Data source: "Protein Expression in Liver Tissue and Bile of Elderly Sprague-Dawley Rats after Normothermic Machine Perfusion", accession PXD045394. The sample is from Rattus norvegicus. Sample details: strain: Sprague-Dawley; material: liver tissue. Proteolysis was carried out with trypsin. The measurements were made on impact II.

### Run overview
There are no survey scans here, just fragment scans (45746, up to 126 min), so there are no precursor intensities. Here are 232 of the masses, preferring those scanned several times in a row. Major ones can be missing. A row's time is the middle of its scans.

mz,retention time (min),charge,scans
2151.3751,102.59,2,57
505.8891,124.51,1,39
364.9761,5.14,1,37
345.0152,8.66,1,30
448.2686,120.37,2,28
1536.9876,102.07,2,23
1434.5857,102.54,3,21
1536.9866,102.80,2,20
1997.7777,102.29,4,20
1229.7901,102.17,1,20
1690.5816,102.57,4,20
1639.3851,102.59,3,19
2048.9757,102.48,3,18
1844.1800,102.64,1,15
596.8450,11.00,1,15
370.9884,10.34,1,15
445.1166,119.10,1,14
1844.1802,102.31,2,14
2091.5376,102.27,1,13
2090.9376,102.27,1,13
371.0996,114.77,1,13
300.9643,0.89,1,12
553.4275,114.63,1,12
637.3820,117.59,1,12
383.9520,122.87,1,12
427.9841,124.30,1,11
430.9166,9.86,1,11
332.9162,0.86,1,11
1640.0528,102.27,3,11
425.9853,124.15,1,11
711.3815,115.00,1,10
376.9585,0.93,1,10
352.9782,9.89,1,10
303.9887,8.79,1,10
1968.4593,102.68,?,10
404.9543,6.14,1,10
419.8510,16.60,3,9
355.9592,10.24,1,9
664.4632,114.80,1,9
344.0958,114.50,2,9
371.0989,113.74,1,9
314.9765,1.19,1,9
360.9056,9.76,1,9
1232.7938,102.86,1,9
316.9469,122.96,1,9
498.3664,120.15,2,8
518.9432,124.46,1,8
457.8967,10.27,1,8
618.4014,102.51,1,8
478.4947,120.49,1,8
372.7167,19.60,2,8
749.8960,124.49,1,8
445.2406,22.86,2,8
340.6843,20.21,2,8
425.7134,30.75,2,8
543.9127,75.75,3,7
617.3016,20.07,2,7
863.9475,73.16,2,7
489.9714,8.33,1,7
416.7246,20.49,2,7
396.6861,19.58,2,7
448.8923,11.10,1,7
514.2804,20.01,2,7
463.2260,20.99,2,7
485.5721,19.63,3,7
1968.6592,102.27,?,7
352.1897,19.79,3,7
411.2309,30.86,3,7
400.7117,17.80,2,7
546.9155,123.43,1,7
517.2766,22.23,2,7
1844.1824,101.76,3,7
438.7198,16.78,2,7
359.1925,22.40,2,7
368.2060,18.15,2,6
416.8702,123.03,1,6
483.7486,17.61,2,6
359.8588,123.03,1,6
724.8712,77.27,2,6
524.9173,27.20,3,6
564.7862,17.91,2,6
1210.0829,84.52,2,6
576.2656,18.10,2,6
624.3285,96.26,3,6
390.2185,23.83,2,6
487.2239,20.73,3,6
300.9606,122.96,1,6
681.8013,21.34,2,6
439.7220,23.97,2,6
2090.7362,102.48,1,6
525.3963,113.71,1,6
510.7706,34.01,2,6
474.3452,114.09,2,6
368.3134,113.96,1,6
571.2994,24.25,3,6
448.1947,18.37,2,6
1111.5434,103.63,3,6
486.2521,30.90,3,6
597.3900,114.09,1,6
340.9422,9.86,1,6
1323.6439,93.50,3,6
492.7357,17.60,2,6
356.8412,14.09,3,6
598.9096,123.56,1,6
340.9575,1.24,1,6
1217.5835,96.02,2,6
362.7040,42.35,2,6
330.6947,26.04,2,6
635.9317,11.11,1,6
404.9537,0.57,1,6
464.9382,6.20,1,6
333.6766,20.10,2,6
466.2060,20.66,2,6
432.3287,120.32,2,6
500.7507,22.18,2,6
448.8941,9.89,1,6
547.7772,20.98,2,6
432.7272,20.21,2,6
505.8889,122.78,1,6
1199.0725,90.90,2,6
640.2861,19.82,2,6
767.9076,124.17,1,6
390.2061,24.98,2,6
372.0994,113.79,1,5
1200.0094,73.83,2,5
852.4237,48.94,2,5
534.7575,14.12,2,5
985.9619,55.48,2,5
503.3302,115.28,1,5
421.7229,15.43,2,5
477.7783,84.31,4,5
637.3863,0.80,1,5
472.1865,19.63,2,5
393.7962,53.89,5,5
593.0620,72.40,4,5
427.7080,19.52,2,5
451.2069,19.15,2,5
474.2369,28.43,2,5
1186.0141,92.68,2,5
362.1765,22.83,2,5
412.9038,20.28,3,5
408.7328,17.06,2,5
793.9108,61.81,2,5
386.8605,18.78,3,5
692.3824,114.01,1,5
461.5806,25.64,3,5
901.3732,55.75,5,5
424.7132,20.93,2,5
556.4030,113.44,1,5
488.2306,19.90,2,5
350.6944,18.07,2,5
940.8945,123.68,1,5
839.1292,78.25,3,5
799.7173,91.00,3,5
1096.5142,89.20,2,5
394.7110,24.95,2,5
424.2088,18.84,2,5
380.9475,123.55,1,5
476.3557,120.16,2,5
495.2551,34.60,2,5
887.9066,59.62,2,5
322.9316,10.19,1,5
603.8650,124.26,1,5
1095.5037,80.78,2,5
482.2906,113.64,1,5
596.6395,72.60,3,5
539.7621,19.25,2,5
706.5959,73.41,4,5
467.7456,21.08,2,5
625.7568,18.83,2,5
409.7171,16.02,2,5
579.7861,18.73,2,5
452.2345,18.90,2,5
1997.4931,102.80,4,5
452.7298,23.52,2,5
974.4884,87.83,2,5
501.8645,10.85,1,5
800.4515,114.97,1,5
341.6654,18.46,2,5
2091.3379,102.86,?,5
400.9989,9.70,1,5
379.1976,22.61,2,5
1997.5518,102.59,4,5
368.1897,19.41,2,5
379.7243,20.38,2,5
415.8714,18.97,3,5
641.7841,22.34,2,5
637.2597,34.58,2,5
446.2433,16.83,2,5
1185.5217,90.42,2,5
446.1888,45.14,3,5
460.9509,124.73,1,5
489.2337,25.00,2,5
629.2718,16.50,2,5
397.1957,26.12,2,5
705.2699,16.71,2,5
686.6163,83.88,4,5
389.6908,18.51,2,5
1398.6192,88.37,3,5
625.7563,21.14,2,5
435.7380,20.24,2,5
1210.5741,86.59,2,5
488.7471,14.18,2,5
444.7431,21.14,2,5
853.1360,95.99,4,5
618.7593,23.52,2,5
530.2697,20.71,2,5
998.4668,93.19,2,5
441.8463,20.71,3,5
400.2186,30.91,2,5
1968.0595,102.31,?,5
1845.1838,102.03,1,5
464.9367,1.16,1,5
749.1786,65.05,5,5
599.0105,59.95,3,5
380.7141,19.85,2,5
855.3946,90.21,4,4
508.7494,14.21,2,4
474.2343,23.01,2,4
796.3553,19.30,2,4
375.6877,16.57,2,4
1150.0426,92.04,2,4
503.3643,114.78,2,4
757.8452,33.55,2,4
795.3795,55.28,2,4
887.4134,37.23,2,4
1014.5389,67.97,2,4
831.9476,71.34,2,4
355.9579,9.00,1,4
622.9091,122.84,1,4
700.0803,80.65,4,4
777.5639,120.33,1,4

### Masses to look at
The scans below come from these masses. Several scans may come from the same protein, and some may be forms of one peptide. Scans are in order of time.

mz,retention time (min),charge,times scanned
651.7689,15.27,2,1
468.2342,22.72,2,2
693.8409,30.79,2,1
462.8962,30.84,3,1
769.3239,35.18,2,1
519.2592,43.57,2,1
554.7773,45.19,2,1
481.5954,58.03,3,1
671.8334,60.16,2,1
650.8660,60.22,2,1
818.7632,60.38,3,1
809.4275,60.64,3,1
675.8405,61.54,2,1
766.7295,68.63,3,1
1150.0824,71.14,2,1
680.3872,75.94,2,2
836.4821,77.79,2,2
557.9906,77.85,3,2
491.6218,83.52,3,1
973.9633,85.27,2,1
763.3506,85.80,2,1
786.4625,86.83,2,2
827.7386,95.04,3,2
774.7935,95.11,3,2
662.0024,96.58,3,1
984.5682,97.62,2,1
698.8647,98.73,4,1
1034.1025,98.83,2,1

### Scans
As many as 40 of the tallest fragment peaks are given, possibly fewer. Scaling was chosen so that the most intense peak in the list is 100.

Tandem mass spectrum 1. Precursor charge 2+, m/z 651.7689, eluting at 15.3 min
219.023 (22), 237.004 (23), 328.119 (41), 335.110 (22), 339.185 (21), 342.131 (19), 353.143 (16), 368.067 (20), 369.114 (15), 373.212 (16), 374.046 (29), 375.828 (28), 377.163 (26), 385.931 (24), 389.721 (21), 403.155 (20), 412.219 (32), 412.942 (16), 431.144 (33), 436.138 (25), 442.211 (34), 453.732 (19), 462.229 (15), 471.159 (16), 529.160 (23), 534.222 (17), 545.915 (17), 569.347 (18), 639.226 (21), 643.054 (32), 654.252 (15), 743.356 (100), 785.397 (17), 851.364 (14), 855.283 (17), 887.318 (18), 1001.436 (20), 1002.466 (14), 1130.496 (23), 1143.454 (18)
Fragment ions: 373.212 -> y3 +PEK, 743.356 -> y7, 1001.436 -> y9 +EE, 1130.496 -> y10 +E, 431.144 -> b4, 639.226 -> b6-H2O, 342.131 -> internal-EPD
Peptide matches:
  GDEEEPDSAPEK (confidence 90%)
From: PRKC apoptosis WT1 regulator protein (Pawr, Q62627)

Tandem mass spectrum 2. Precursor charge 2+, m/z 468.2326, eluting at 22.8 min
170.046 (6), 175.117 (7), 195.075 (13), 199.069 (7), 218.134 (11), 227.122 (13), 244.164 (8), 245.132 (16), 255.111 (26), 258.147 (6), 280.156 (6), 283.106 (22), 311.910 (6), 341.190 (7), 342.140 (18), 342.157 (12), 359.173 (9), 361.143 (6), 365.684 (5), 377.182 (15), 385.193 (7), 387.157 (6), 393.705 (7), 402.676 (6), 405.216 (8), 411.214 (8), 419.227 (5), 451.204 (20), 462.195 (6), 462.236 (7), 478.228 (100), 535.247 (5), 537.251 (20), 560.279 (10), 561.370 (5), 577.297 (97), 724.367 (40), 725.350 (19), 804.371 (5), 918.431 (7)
Fragment ions: 377.182 -> y3 +SDR, 478.228 -> y4 +T, 577.297 -> y5 +V, 724.367 -> y6 +F, 411.214 -> y7 2+ +P, 359.173 -> b3 +NPF, 195.075 -> b2-NH3, 245.132 -> internal-PF
Peptide matches:
  NPFVTSDR (confidence 99%)
From: Large ribosomal subunit protein uL24 (Rpl26, P12749)

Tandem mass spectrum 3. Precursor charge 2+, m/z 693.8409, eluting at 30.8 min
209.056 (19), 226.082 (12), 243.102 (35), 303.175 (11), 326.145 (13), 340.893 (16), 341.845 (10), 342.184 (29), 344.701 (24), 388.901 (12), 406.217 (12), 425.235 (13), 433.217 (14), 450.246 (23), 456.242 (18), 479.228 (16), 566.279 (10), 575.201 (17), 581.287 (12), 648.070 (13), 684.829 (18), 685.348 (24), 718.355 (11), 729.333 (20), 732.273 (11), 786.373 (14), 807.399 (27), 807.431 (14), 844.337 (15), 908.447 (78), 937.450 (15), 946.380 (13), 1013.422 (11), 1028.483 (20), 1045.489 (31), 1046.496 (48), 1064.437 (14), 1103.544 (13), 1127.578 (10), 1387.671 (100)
Fragment ions: 303.175 -> y2 +QR, 450.246 -> y3 +F, 807.399 -> y6 +LED, 908.447 -> y7 +T, 1045.489 -> y8 +H, 479.228 -> b4, 937.450 -> b8, 433.217 -> y3-NH3, 1028.483 -> y8-NH3, 226.082 -> b2-NH3, 684.829 -> parent-H2O 2+
Peptide matches:
  NQVHTLEDFQR (confidence 99%)
From: 3-hydroxyacyl-CoA dehydrogenase type-2 (Hsd17b10, O70351)

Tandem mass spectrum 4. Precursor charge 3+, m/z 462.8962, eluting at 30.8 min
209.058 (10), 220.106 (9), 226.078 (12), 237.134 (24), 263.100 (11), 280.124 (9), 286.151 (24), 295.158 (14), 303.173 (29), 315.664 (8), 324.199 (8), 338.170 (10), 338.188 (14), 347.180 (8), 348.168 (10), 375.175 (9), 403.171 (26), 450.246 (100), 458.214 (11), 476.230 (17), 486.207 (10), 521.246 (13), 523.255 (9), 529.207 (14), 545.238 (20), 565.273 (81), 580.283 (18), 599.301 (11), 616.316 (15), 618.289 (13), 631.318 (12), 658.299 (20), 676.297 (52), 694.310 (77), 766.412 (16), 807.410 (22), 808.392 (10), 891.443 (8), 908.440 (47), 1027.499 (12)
Same neutral mass as scan 3, at another charge and at about the same time. The peaks in common include scan 3's y2, y3, y6 and y7.
Fragment ions: 303.173 -> y2 +QR, 450.246 -> y3 +F, 565.273 -> y4 +D, 694.310 -> y5 +E, 807.410 -> y6 +L, 908.440 -> y7 +T, 523.255 -> y8 2+ +H, 580.283 -> b5, 286.151 -> y2-NH3, 676.297 -> y5-H2O, 1027.499 -> y8-H2O, 338.188 -> b6-H2O 2+, 237.134 -> internal-VH, 263.100 -> internal-DF
Peptide matches:
  NQVHTLEDFQR (confidence 99%)
From: 3-hydroxyacyl-CoA dehydrogenase type-2 (Hsd17b10, O70351)

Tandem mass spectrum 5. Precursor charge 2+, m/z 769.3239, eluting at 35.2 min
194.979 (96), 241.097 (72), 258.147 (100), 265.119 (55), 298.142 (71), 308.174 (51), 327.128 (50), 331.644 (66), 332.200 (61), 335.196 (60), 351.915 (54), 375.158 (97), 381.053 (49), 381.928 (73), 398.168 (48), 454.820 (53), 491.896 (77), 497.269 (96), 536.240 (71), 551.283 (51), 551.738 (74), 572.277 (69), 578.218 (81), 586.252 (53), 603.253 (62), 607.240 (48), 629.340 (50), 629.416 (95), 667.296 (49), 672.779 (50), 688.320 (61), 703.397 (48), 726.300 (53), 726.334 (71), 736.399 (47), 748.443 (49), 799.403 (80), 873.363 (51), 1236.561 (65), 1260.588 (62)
Fragment ions: 536.240 -> y4, 1236.561 -> y10, 726.300 -> b7, 873.363 -> b8 +F, 258.147 -> y2-H2O, 398.168 -> y6-NH3 2+, 667.296 -> y11-H2O 2+, 607.240 -> b6-H2O
Peptide matches:
  EGDVHSTFEEMEK (confidence 90%)
From: 3-oxoacyl-[acyl-carrier-protein] reductase (Cbr4, Q7TS56)

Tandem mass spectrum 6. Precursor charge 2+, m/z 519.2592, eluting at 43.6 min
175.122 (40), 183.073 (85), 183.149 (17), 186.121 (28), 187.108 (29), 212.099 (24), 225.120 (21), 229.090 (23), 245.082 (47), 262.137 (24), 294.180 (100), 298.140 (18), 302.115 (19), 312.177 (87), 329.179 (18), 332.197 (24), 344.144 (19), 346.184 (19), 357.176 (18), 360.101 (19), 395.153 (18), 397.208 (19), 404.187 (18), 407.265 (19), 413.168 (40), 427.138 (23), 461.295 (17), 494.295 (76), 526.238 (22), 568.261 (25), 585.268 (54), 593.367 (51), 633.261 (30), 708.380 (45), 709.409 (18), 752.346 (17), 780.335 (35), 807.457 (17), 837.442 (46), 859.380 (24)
Fragment ions: 294.180 -> y2 +FK, 407.265 -> y3 +I, 494.295 -> y4 +S, 593.367 -> y5 +V, 708.380 -> y6 +D, 837.442 -> y7 +E, 346.184 -> y6-NH3 2+, 183.073 -> b2-H2O, 427.138 -> b4-H2O, 344.144 -> internal-EDV
Peptide matches:
  EAEDVSIFK (confidence 99%)
From: ATP synthase F(0) complex subunit e, mitochondrial (Atp5me, P29419)

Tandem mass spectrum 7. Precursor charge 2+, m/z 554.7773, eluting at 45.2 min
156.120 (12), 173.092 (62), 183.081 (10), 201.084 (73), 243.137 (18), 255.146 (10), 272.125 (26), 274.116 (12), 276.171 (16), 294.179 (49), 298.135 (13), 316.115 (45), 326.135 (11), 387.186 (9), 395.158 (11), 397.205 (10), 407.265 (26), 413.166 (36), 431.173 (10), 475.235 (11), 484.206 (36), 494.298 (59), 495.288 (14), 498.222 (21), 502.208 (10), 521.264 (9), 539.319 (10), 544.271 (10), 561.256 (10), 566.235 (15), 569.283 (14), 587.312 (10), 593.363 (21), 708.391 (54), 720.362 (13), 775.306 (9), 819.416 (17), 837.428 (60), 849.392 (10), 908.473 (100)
Compared with scan 6, the neutral mass is about 71.04 Da heavier. Shared peaks include that scan's y2, y3, y4, y5, y6 and y7.
Fragment ions: 294.179 -> y2 +FK, 407.265 -> y3 +I, 494.298 -> y4 +S, 593.363 -> y5 +V, 708.391 -> y6 +D, 837.428 -> y7 +E, 908.473 -> y8 +A, 201.084 -> b2 +AE, 272.125 -> b3 +A, 276.171 -> y2-H2O, 819.416 -> y7-H2O, 173.092 -> a2, 316.115 -> internal-AED, 431.173 -> internal-EDVS
Peptide matches:
  AEAEDVSIFK (confidence 99%)
From: ATP synthase F(0) complex subunit e, mitochondrial (Atp5me, P29419)

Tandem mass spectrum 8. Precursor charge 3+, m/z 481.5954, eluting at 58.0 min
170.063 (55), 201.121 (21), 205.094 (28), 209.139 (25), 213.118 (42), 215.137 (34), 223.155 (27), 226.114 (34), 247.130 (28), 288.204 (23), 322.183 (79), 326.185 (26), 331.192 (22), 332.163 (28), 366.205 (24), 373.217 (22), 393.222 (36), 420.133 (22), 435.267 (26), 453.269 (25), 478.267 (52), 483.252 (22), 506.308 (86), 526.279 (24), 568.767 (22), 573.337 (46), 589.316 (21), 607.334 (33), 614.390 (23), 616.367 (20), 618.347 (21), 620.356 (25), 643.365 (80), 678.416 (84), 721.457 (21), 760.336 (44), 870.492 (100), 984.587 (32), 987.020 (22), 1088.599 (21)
Fragment ions: 322.183 -> y2 +FR, 393.222 -> y3 +A, 506.308 -> y4 +L, 643.365 -> y5 +H, 870.492 -> y8 +GGI, 226.114 -> b3-H2O, 435.267 -> internal-IHLA
Peptide matches:
  ATASELGGIHLAFR (confidence 90%)
From: 3-oxoacyl-[acyl-carrier-protein] reductase (Cbr4, Q7TS56)

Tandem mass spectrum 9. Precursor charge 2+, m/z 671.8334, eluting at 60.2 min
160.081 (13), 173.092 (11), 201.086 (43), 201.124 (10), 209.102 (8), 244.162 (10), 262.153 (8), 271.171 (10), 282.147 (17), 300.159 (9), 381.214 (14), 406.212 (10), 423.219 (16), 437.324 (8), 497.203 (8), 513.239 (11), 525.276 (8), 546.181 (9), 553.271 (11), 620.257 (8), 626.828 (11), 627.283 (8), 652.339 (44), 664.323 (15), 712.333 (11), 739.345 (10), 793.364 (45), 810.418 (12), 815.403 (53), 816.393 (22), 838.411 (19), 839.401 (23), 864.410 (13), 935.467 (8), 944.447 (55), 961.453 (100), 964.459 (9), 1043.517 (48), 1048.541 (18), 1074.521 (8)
Fragment ions: 262.153 -> y2 +SR, 406.212 -> y4 +SG, 553.271 -> y5 +F, 652.339 -> y6 +V, 815.403 -> y7 +Y, 944.447 -> y8 +E, 1043.517 -> y9 +V, 201.086 -> b2 +EA, 300.159 -> b3 +V, 282.147 -> b3-H2O, 381.214 -> b4-H2O, 173.092 -> a2
Peptide matches:
  EAVVEYVFSGSR (confidence 99%)
From: Staphylococcal nuclease domain-containing protein 1 (Snd1, Q66X93)

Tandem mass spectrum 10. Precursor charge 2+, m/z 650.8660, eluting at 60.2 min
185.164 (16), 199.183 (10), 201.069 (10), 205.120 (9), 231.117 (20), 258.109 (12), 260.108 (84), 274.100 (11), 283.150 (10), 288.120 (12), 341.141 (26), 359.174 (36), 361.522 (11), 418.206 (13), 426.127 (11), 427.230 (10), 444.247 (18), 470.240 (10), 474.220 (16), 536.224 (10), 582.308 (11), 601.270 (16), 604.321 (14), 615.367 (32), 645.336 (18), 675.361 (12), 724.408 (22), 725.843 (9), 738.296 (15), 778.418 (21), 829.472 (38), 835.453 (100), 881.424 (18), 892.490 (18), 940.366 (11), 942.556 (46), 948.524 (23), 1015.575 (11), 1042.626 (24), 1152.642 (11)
Fragment ions: 829.472 -> y8, 942.556 -> y9 +L, 260.108 -> b2 +MQ, 359.174 -> b3 +V, 1152.642 -> y11-NH3, 258.109 -> internal-ADA
Peptide matches:
  MQVLNADAIVVK (confidence 60%)
From: Staphylococcal nuclease domain-containing protein 1 (Snd1, Q66X93), if the peptide is right

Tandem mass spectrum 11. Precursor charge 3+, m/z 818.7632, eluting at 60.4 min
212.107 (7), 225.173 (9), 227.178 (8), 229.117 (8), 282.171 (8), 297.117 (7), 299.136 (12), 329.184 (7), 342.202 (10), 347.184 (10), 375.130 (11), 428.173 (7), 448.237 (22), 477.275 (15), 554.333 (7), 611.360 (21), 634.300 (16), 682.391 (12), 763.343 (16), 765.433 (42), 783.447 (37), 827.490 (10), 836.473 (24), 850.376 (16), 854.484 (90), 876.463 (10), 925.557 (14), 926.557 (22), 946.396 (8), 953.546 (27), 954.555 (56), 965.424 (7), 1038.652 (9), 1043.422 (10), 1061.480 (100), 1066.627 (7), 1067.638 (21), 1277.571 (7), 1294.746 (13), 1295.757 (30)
Fragment ions: 347.184 -> y3 +EAK, 448.237 -> y4 +T, 634.300 -> y6 +GE, 763.343 -> y7 +E, 850.376 -> y8 +S, 1061.480 -> y10 +PN, 554.333 -> b5, 611.360 -> b6 +G, 682.391 -> b7 +A, 783.447 -> b8 +T, 854.484 -> b9 +A, 953.546 -> b10 +V, 477.275 -> b10 2+, 1066.627 -> b11 +L, 1294.746 -> b13 +LD, 329.184 -> y3-H2O, 946.396 -> y9-H2O, 765.433 -> b8-H2O, 836.473 -> b9-H2O, 925.557 -> a10, 229.117 -> internal-LD, 299.136 -> internal-PNS, 342.202 -> internal-LLD, 428.173 -> internal-PNSE
Peptide matches:
  RLVGQGATAVLLDVPNSEGETEAK (confidence 99%)
From: 3-hydroxyacyl-CoA dehydrogenase type-2 (Hsd17b10, O70351)

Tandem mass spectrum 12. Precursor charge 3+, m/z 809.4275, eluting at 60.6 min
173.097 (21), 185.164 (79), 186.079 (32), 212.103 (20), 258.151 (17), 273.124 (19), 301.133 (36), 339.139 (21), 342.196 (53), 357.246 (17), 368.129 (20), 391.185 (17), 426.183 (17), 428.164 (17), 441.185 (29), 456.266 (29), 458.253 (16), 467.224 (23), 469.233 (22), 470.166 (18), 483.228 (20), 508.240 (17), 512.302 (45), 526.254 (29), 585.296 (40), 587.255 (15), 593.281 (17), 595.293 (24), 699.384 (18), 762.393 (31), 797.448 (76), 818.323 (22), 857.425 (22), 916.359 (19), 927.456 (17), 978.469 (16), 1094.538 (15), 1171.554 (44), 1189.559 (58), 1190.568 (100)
Fragment ions: 762.393 -> y7, 978.469 -> y9 +SE, 1189.559 -> y11 +PN, 595.293 -> y11 2+, 797.448 -> b9, 458.253 -> y4-NH3, 1171.554 -> y11-H2O, 185.164 -> a2
Peptide matches:
  LVGQGATAVLLDVPNSEGETEAKK (confidence 60%)
From: 3-hydroxyacyl-CoA dehydrogenase type-2 (Hsd17b10, O70351), if the peptide is right

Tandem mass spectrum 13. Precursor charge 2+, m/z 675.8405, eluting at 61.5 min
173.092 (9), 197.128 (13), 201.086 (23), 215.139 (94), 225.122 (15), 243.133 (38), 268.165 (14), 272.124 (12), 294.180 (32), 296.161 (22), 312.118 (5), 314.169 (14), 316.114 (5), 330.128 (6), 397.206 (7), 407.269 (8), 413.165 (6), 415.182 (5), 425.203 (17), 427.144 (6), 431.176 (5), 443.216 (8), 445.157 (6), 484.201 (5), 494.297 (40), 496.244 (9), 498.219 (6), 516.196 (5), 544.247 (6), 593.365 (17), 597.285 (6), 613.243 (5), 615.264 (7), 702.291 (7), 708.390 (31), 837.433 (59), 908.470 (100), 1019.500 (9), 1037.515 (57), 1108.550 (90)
Relative to scan 7, this peptide measures about 242.13 Da heavier. The peaks in common include scan 7's y2, y3, y4, y5, y6, y7 and y8. Moved by the same mass: scan 7's b2 to 443.216 (b4 here).
Fragment ions: 294.180 -> y2 +FK, 407.269 -> y3 +I, 494.297 -> y4 +S, 593.365 -> y5 +V, 708.390 -> y6 +D, 837.433 -> y7 +E, 908.470 -> y8 +A, 1037.515 -> y9 +E, 1108.550 -> y10 +A, 243.133 -> b2 +EL, 314.169 -> b3 +A, 443.216 -> b4 +E, 1019.500 -> y9-H2O, 225.122 -> b2-H2O, 296.161 -> b3-H2O, 425.203 -> b4-H2O, 496.244 -> b5-H2O, 215.139 -> a2, 173.092 -> internal-AE-CO, 201.086 -> internal-AE, 272.124 -> internal-AEA, 312.118 -> internal-EAE-H2O, 316.114 -> internal-AED, 330.128 -> internal-EAE, 415.182 -> internal-AEDV, 431.176 -> internal-EDVS, 445.157 -> internal-EAED
Peptide matches:
  ELAEAEDVSIFK (confidence 99%)
From: ATP synthase F(0) complex subunit e, mitochondrial (Atp5me, P29419)

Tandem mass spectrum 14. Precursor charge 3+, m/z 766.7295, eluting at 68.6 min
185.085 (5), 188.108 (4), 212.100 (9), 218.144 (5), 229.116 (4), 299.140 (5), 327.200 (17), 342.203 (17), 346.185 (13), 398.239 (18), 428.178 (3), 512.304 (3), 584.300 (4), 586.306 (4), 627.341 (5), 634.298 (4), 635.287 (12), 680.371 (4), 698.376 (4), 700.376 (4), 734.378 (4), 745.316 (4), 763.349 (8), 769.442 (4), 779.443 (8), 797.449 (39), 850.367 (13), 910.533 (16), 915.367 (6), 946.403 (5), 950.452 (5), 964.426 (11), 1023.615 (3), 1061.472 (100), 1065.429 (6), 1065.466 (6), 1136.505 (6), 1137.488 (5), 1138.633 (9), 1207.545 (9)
Relative to scan 11, the neutral mass is about 156.10 Da lighter. The peaks in common include that scan's y6, y7, y8 and y10. Moved by the same mass: scan 11's b5 to 398.239 (b4 here), b8 to 627.341 (b7 here), b9 to 698.376 (b8 here), b10 to 797.449 (b9 here), b11 to 910.533 (b10 here).
Fragment ions: 634.298 -> y6, 763.349 -> y7 +E, 850.367 -> y8 +S, 964.426 -> y9 +N, 1061.472 -> y10 +P, 398.239 -> b4, 627.341 -> b7 +GAT, 698.376 -> b8 +A, 797.449 -> b9 +V, 910.533 -> b10 +L, 1023.615 -> b11 +L, 1138.633 -> b12 +D, 946.403 -> y9-H2O, 680.371 -> b8-H2O, 779.443 -> b9-H2O, 229.116 -> internal-LD, 342.203 -> internal-LLD, 428.178 -> internal-PNSE
Peptide matches:
  LVGQGATAVLLDVPNSEGETEAK (confidence 99%)
From: 3-hydroxyacyl-CoA dehydrogenase type-2 (Hsd17b10, O70351)

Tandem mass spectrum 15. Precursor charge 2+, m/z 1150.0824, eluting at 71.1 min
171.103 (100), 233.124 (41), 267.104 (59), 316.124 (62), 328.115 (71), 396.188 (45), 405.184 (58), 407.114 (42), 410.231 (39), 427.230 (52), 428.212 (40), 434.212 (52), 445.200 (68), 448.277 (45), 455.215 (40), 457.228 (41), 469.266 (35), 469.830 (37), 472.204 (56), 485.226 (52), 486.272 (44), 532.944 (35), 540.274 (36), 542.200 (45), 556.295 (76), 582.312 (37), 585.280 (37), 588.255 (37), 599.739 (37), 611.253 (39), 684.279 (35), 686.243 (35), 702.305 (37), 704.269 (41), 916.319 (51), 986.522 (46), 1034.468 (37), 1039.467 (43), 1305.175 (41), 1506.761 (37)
Fragment ions: none made
Peptide matches: none found

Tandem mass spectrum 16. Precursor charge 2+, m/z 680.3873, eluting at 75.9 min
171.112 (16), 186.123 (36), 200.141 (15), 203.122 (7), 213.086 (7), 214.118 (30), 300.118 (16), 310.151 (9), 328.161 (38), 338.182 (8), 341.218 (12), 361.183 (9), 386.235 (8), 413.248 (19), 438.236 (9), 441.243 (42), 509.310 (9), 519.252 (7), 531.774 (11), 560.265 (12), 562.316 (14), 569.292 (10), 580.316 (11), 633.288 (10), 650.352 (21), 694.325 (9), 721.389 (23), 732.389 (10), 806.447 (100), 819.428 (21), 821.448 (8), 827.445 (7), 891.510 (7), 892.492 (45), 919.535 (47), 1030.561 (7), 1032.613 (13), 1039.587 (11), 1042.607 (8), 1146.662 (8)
Fragment ions: 806.447 -> y7, 919.535 -> y8 +I, 1032.613 -> y9 +L, 1146.662 -> y10 +N, 214.118 -> b2 +NV, 328.161 -> b3 +N, 441.243 -> b4 +L, 310.151 -> b3-H2O, 186.123 -> a2, 413.248 -> a4, 171.112 -> internal-IG, 341.218 -> internal-NLI, 361.183 -> internal-FNV
Peptide matches:
  NVNLIGTFNVIR (confidence 85%)
From: 3-hydroxyacyl-CoA dehydrogenase type-2 (Hsd17b10, O70351)

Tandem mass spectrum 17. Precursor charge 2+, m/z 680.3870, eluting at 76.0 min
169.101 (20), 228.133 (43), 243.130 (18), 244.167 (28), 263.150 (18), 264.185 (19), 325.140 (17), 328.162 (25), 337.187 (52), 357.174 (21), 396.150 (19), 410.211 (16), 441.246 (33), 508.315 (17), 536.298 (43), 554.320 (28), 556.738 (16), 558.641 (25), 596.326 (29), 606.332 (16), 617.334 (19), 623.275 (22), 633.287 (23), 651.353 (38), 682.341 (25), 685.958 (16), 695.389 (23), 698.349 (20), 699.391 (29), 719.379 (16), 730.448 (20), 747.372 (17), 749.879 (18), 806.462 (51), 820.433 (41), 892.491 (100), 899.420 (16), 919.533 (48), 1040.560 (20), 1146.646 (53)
The same precursor as scan 16 and at about the same time. Shared peaks include that scan's b3, b4, y7, y8 and y10.
Fragment ions: 806.462 -> y7, 919.533 -> y8 +I, 1146.646 -> y10 +NL, 328.162 -> b3 +NVN, 441.246 -> b4 +L, 554.320 -> b5 +I
Peptide matches:
  NVNLIGTFNVIR (confidence 50%)
From: 3-hydroxyacyl-CoA dehydrogenase type-2 (Hsd17b10, O70351), if the peptide is right

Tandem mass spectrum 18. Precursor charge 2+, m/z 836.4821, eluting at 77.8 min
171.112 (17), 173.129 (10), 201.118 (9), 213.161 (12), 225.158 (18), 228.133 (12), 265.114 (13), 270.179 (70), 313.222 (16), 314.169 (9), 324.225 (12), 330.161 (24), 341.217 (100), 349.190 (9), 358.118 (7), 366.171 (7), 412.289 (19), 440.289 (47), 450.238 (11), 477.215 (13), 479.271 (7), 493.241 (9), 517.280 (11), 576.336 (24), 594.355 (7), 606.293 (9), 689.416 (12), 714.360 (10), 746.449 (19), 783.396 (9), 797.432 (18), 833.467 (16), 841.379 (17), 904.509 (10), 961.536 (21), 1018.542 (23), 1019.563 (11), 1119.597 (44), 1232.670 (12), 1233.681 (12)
Fragment ions: 576.336 -> y6, 689.416 -> y7 +L, 746.449 -> y8 +G, 833.467 -> y9 +S, 904.509 -> y10 +A, 961.536 -> y11 +G, 1018.542 -> y12 +G, 1119.597 -> y13 +T, 1232.670 -> y14 +I, 171.112 -> b2 +GL, 270.179 -> b3 +V, 341.217 -> b4 +A, 440.289 -> b5 +V, 313.222 -> a4, 412.289 -> a5, 228.133 -> internal-GLG, 1233.681 -> y14 isotope
Peptide matches:
  GLVAVITGGASGLGLSTAK (confidence 99%)
From: 3-hydroxyacyl-CoA dehydrogenase type-2 (Hsd17b10, O70351)

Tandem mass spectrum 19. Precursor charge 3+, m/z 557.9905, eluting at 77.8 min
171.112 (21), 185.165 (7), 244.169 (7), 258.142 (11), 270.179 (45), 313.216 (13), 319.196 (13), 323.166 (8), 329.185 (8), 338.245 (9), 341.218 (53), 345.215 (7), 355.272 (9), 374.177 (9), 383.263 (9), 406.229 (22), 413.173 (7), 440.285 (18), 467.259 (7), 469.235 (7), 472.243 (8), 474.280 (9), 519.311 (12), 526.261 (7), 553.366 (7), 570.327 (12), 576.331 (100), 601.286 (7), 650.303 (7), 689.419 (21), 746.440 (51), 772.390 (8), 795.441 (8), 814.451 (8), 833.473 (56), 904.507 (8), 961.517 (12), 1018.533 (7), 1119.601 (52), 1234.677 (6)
Same neutral mass as scan 18, in a different charge state and at about the same time. The peaks in common include that scan's y6, y7, y8, y9, y10, y11, y12 and y13.
Fragment ions: 319.196 -> y3 +TAK, 406.229 -> y4 +S, 519.311 -> y5 +L, 576.331 -> y6 +G, 689.419 -> y7 +L, 345.215 -> y7 2+, 746.440 -> y8 +G, 833.473 -> y9 +S, 904.507 -> y10 +A, 961.517 -> y11 +G, 1018.533 -> y12 +G, 1119.601 -> y13 +T, 171.112 -> b2 +GL, 270.179 -> b3 +V, 341.218 -> b4 +A, 440.285 -> b5 +V, 553.366 -> b6 +I, 258.142 -> internal-SGL, 383.263 -> internal-LVAV
Peptide matches:
  GLVAVITGGASGLGLSTAK (confidence 99%)
From: 3-hydroxyacyl-CoA dehydrogenase type-2 (Hsd17b10, O70351)

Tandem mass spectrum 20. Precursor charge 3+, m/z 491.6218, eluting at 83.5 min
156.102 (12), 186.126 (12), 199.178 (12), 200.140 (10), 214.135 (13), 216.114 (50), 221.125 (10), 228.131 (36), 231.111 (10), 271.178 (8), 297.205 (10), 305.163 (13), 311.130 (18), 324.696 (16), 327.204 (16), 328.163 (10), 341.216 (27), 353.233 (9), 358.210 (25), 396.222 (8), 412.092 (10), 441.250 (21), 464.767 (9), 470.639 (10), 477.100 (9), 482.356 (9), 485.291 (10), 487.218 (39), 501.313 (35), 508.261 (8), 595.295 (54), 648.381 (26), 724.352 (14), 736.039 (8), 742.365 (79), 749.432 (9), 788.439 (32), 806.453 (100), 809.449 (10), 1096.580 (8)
Against scan 16, the neutral mass is about 113.08 Da heavier. The peaks in common include scan 16's y7. Shifted by that mass: scan 16's b2 to 327.204 (b3 here), b3 to 441.250 (b4 here).
Fragment ions: 501.313 -> y4, 648.381 -> y5 +F, 324.696 -> y5 2+, 749.432 -> y6 +T, 806.453 -> y7 +G, 228.131 -> b2 +IN, 327.204 -> b3 +V, 441.250 -> b4 +N, 271.178 -> y2-NH3, 788.439 -> y7-H2O, 200.140 -> a2, 328.163 -> internal-NVN, 341.216 -> internal-NLI
Peptide matches:
  INVNLIGTFNVIR (confidence 99%)
From: 3-hydroxyacyl-CoA dehydrogenase type-2 (Hsd17b10, O70351)

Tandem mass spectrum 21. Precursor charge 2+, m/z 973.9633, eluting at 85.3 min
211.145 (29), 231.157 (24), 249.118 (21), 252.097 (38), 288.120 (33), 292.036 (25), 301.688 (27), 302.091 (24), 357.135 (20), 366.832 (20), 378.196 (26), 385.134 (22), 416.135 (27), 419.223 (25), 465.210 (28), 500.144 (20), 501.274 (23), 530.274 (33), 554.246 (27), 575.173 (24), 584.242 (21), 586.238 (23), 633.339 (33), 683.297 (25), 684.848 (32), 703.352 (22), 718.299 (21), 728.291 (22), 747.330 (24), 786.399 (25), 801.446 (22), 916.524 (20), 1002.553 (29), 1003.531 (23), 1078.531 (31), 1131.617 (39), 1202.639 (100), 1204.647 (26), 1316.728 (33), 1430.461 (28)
Fragment ions: 1002.553 -> y10, 1131.617 -> y11 +E, 1202.639 -> y12 +A
Peptide matches:
  DTN(+0.98)GENIAESLVAEGLASR (confidence 50%)
  DTNGEN(+0.98)IAESLVAEGLASR (confidence 5%)
Localization is not certain.
From: Staphylococcal nuclease domain-containing protein 1 (Snd1, Q66X93), if the peptide is right

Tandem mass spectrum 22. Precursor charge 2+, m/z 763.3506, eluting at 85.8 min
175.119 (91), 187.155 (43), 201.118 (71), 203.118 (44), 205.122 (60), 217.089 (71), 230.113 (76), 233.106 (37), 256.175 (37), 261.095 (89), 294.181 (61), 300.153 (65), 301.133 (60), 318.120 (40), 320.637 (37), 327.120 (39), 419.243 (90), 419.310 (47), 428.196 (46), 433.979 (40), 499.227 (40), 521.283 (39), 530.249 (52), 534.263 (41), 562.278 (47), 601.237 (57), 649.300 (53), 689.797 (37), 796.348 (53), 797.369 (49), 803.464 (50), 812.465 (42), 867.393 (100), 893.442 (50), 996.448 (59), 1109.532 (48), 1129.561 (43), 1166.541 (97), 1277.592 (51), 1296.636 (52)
Fragment ions: 175.119 -> y1 +R, 419.243 -> y3 +LM, 534.263 -> y4 +D, 649.300 -> y5 +D, 867.393 -> y7 +AF, 996.448 -> y8 +E, 1109.532 -> y9 +L, 1166.541 -> y10 +G, 1277.592 -> y11-H2O, 203.118 -> a2, 300.153 -> internal-EGL
Peptide matches:
  VMEGLEAFDDLMR (confidence 99%)
From: Prostaglandin E synthase 2 (Ptges2, D4AE56)

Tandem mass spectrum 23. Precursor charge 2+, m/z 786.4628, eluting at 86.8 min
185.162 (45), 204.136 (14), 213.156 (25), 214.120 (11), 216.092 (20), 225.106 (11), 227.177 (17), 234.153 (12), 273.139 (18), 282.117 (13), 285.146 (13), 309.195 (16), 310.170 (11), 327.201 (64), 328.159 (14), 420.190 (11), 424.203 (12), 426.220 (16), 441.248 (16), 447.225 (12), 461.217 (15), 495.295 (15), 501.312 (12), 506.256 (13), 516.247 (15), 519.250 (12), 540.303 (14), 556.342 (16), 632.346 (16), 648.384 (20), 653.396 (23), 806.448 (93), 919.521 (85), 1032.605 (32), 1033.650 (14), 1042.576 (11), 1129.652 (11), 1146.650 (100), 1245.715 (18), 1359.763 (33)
Against scan 20, this peptide measures about 99.07 Da heavier. Recurring here: scan 20's y4, y5 and y7. Shifted by that mass: that scan's b2 to 327.201 (b3 here).
Fragment ions: 501.312 -> y4, 648.384 -> y5 +F, 806.448 -> y7 +GT, 919.521 -> y8 +I, 1032.605 -> y9 +L, 1146.650 -> y10 +N, 1245.715 -> y11 +V, 1359.763 -> y12 +N, 213.156 -> b2 +VI, 327.201 -> b3 +N, 540.303 -> b5 +VN, 653.396 -> b6 +L, 1129.652 -> y10-NH3, 309.195 -> b3-H2O, 310.170 -> b3-NH3, 185.162 -> a2, 328.159 -> internal-NVN
Peptide matches:
  VINVNLIGTFNVIR (confidence 99%)
From: 3-hydroxyacyl-CoA dehydrogenase type-2 (Hsd17b10, O70351)

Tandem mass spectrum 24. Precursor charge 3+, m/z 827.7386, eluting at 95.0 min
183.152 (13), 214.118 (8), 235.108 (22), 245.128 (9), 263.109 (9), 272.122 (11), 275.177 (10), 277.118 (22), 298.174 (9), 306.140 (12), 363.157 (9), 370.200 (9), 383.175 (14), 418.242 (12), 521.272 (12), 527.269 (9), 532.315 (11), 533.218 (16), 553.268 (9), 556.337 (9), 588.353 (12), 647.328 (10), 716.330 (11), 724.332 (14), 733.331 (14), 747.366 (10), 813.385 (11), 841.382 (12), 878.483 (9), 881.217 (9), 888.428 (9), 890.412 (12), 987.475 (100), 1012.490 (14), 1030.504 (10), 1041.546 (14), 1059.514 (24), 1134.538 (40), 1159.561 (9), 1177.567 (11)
Fragment ions: 532.315 -> y5, 647.328 -> y6 +D, 890.412 -> y8 +NE, 987.475 -> y9 +P, 1134.538 -> y10 +F, 214.118 -> b3 +GVG, 533.218 -> b6 +MGM, 733.331 -> b8 +TV, 1030.504 -> b11 +PIS, 1177.567 -> b12 +F, 1012.490 -> b11-H2O, 1159.561 -> b12-H2O, 235.108 -> internal-SF, 245.128 -> internal-FP, 298.174 -> internal-TVP
Peptide matches:
  GVGMGMTVPISFAVFPNEDGSLQK (confidence 90%)
From: Heme-binding protein 1 (Hebp1, A0A9K3Y6Z3)

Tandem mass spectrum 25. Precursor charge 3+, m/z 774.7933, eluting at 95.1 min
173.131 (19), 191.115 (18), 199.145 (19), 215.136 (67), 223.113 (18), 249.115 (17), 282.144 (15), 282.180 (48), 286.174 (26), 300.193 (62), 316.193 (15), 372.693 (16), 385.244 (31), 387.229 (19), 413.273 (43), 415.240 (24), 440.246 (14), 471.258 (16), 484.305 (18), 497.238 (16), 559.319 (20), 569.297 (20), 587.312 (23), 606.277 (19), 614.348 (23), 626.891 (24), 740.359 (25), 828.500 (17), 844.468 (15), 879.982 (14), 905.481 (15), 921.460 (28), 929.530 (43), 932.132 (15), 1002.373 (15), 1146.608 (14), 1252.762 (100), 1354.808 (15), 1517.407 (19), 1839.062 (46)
Fragment ions: 828.500 -> y7, 929.530 -> y8 +T, 1252.762 -> y11 +PLL, 626.891 -> y11 2+, 1839.062 -> y17, 199.145 -> b2 +VV, 300.193 -> b3 +T, 413.273 -> b4 +I, 484.305 -> b5 +A, 282.180 -> b3-H2O, 286.174 -> internal-TIA, 385.244 -> internal-VTIA
Peptide matches:
  VVTIAPGLFATPLLTTLPDKVR (confidence 90%)
From: 3-hydroxyacyl-CoA dehydrogenase type-2 (Hsd17b10, O70351)

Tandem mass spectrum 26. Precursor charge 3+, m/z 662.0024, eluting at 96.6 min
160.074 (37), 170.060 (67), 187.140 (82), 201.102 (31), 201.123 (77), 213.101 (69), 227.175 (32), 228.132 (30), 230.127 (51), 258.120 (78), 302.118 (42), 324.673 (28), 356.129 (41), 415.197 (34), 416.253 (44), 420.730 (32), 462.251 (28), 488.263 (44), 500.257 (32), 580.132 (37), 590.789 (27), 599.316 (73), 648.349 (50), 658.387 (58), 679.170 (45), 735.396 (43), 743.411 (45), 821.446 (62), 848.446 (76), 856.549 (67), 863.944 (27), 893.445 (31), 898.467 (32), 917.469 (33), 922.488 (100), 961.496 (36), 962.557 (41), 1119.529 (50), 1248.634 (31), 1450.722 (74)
Fragment ions: 648.349 -> y5, 324.673 -> y5 2+, 848.446 -> y7 +IS, 863.944 -> y14 2+, 258.120 -> b2 +WA, 230.127 -> a2
Peptide matches:
  WADDWLVHLISPNVYR (confidence 50%)
From: Prostaglandin E synthase 2 (Ptges2, D4AE56), if the peptide is right

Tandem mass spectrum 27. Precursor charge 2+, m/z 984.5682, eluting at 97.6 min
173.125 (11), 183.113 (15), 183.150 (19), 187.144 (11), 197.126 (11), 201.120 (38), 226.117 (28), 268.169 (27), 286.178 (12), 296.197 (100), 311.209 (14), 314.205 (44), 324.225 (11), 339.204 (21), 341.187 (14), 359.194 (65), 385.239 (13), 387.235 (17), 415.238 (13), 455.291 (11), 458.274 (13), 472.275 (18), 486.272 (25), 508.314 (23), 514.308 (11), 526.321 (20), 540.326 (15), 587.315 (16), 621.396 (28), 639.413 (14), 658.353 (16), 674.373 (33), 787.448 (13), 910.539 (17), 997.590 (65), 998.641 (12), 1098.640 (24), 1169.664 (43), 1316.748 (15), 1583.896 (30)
Fragment ions: 359.194 -> y3 +PDK, 472.275 -> y4 +L, 674.373 -> y6 +TT, 787.448 -> y7 +L, 997.590 -> y9 +PL, 1098.640 -> y10 +T, 1169.664 -> y11 +A, 1316.748 -> y12 +F, 1583.896 -> y15 +PGL, 201.120 -> b2 +VT, 314.205 -> b3 +I, 385.239 -> b4 +A, 341.187 -> y3-H2O, 183.113 -> b2-H2O, 296.197 -> b3-H2O, 173.125 -> a2, 226.117 -> internal-APG, 324.225 -> internal-PLL, 339.204 -> internal-IAPG, 486.272 -> internal-PGLFA, 526.321 -> internal-PLLTT, 587.315 -> internal-PGLFAT
Peptide matches:
  VTIAPGLFATPLLTTLPDK (confidence 99%)
From: 3-hydroxyacyl-CoA dehydrogenase type-2 (Hsd17b10, O70351)

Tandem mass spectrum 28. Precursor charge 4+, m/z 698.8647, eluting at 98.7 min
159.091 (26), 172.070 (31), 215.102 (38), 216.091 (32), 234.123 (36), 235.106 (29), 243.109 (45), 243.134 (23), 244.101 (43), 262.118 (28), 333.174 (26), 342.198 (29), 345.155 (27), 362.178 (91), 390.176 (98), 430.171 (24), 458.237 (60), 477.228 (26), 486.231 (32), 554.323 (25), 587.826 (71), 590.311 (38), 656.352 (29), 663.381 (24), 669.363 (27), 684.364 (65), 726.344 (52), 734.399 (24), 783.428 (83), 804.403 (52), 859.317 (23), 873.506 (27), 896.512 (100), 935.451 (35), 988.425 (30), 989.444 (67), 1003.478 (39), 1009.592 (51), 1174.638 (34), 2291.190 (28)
Fragment ions: 684.364 -> y6, 783.428 -> y7 +V, 896.512 -> y8 +L, 1009.592 -> y9 +L, 243.109 -> b3 +AGN, 390.176 -> b4 +F, 486.231 -> b5-NH3, 362.178 -> a4, 342.198 -> internal-LVE, 159.091 -> imm. W
Peptide matches:
  AGNFIGWLHMDGANLSVLLVEHALSK (confidence 60%)
From: Staphylococcal nuclease domain-containing protein 1 (Snd1, Q66X93), if the peptide is right

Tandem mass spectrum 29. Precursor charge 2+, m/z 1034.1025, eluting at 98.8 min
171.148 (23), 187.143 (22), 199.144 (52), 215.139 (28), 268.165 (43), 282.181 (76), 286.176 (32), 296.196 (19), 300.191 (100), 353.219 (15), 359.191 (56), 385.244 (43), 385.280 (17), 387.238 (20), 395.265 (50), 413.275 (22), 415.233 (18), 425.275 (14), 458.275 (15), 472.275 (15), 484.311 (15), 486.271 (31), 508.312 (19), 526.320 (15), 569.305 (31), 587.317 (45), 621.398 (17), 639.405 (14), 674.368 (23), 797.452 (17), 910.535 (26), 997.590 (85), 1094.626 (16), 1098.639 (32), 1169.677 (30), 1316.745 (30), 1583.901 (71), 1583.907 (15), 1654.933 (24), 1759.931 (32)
Against scan 27, the neutral mass is about 99.07 Da heavier. The peaks in common include scan 27's y3, y4, y6, y9, y10, y11, y12 and y15. Shifted by that mass: scan 27's b2 to 300.191 (b3 here), b3 to 413.275 (b4 here), b4 to 484.311 (b5 here).
Fragment ions: 359.191 -> y3 +PDK, 472.275 -> y4 +L, 674.368 -> y6 +TT, 997.590 -> y9 +PLL, 1098.639 -> y10 +T, 1169.677 -> y11 +A, 1316.745 -> y12 +F, 1583.907 -> y15 +PGL, 1654.933 -> y16 +A, 199.144 -> b2 +VV, 300.191 -> b3 +T, 413.275 -> b4 +I, 484.311 -> b5 +A, 282.181 -> b3-H2O, 395.265 -> b4-H2O, 171.148 -> a2, 385.280 -> a4, 187.143 -> internal-TI-CO, 215.139 -> internal-TI, 268.165 -> internal-PGL, 286.176 -> internal-TIA, 385.244 -> internal-VTIA, 415.233 -> internal-PGLF, 425.275 -> internal-TPLL, 486.271 -> internal-PGLFA, 526.320 -> internal-PLLTT, 587.317 -> internal-PGLFAT, 639.405 -> internal-PLLTTL
Peptide matches:
  VVTIAPGLFATPLLTTLPDK (confidence 99%)
From: 3-hydroxyacyl-CoA dehydrogenase type-2 (Hsd17b10, O70351)

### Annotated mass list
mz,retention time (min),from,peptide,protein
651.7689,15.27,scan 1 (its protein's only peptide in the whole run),GDEEEPDSAPEK,Pawr (rests on one peptide)
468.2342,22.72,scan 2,NPFVTSDR,Rpl26
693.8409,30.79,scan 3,NQVHTLEDFQR,Hsd17b10
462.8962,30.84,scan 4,NQVHTLEDFQR,Hsd17b10
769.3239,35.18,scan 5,EGDVHSTFEEMEK,Cbr4
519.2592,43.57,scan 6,EAEDVSIFK,Atp5me
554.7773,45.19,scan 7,AEAEDVSIFK,Atp5me
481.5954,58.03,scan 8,ATASELGGIHLAFR,Cbr4
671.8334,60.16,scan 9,EAVVEYVFSGSR,Snd1
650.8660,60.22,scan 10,MQVLNADAIVVK (uncertain),"Snd1, if the peptide is right"
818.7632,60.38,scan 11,RLVGQGATAVLLDVPNSEGETEAK,Hsd17b10
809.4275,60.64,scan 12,LVGQGATAVLLDVPNSEGETEAKK (uncertain),"Hsd17b10, if the peptide is right"
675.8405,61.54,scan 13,ELAEAEDVSIFK,Atp5me
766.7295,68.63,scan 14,LVGQGATAVLLDVPNSEGETEAK,Hsd17b10
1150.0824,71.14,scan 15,no label,-
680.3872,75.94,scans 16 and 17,NVNLIGTFNVIR,Hsd17b10
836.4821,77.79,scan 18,GLVAVITGGASGLGLSTAK,Hsd17b10
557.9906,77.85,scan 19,GLVAVITGGASGLGLSTAK,Hsd17b10
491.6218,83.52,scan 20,INVNLIGTFNVIR,Hsd17b10
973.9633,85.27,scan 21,DTN(+0.98)GENIAESLVAEGLASR (only a guess),"Snd1, if the peptide is right"
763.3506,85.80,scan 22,VMEGLEAFDDLMR,Ptges2
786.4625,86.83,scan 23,VINVNLIGTFNVIR,Hsd17b10
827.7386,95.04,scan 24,GVGMGMTVPISFAVFPNEDGSLQK,Hebp1
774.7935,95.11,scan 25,VVTIAPGLFATPLLTTLPDKVR,Hsd17b10
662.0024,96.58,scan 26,WADDWLVHLISPNVYR (only a guess),"Ptges2, if the peptide is right"
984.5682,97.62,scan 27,VTIAPGLFATPLLTTLPDK,Hsd17b10
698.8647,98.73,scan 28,AGNFIGWLHMDGANLSVLLVEHALSK (uncertain),"Snd1, if the peptide is right"
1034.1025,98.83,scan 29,VVTIAPGLFATPLLTTLPDK,Hsd17b10

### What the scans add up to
- Scans 3, 4, 11, 14, 16, 18, 19, 20, 23, 25, 27 and 29: 10 peptides of 3-hydroxyacyl-CoA dehydrogenase type-2 (Hsd17b10, O70351). These scans cover residues 10-52, 106-130 and 193-214 of its 261 residues. Scans 12 and 17 may belong here too.
- Scans 5 and 8: 2 peptides of 3-oxoacyl-[acyl-carrier-protein] reductase (Cbr4, Q7TS56). These scans cover residues 41-54 and 60-72 of its 236 residues.
- Scans 6, 7 and 13: 3 peptides of ATP synthase F(0) complex subunit e, mitochondrial (Atp5me, P29419). These scans cover residues 60-71 of its 71 residues.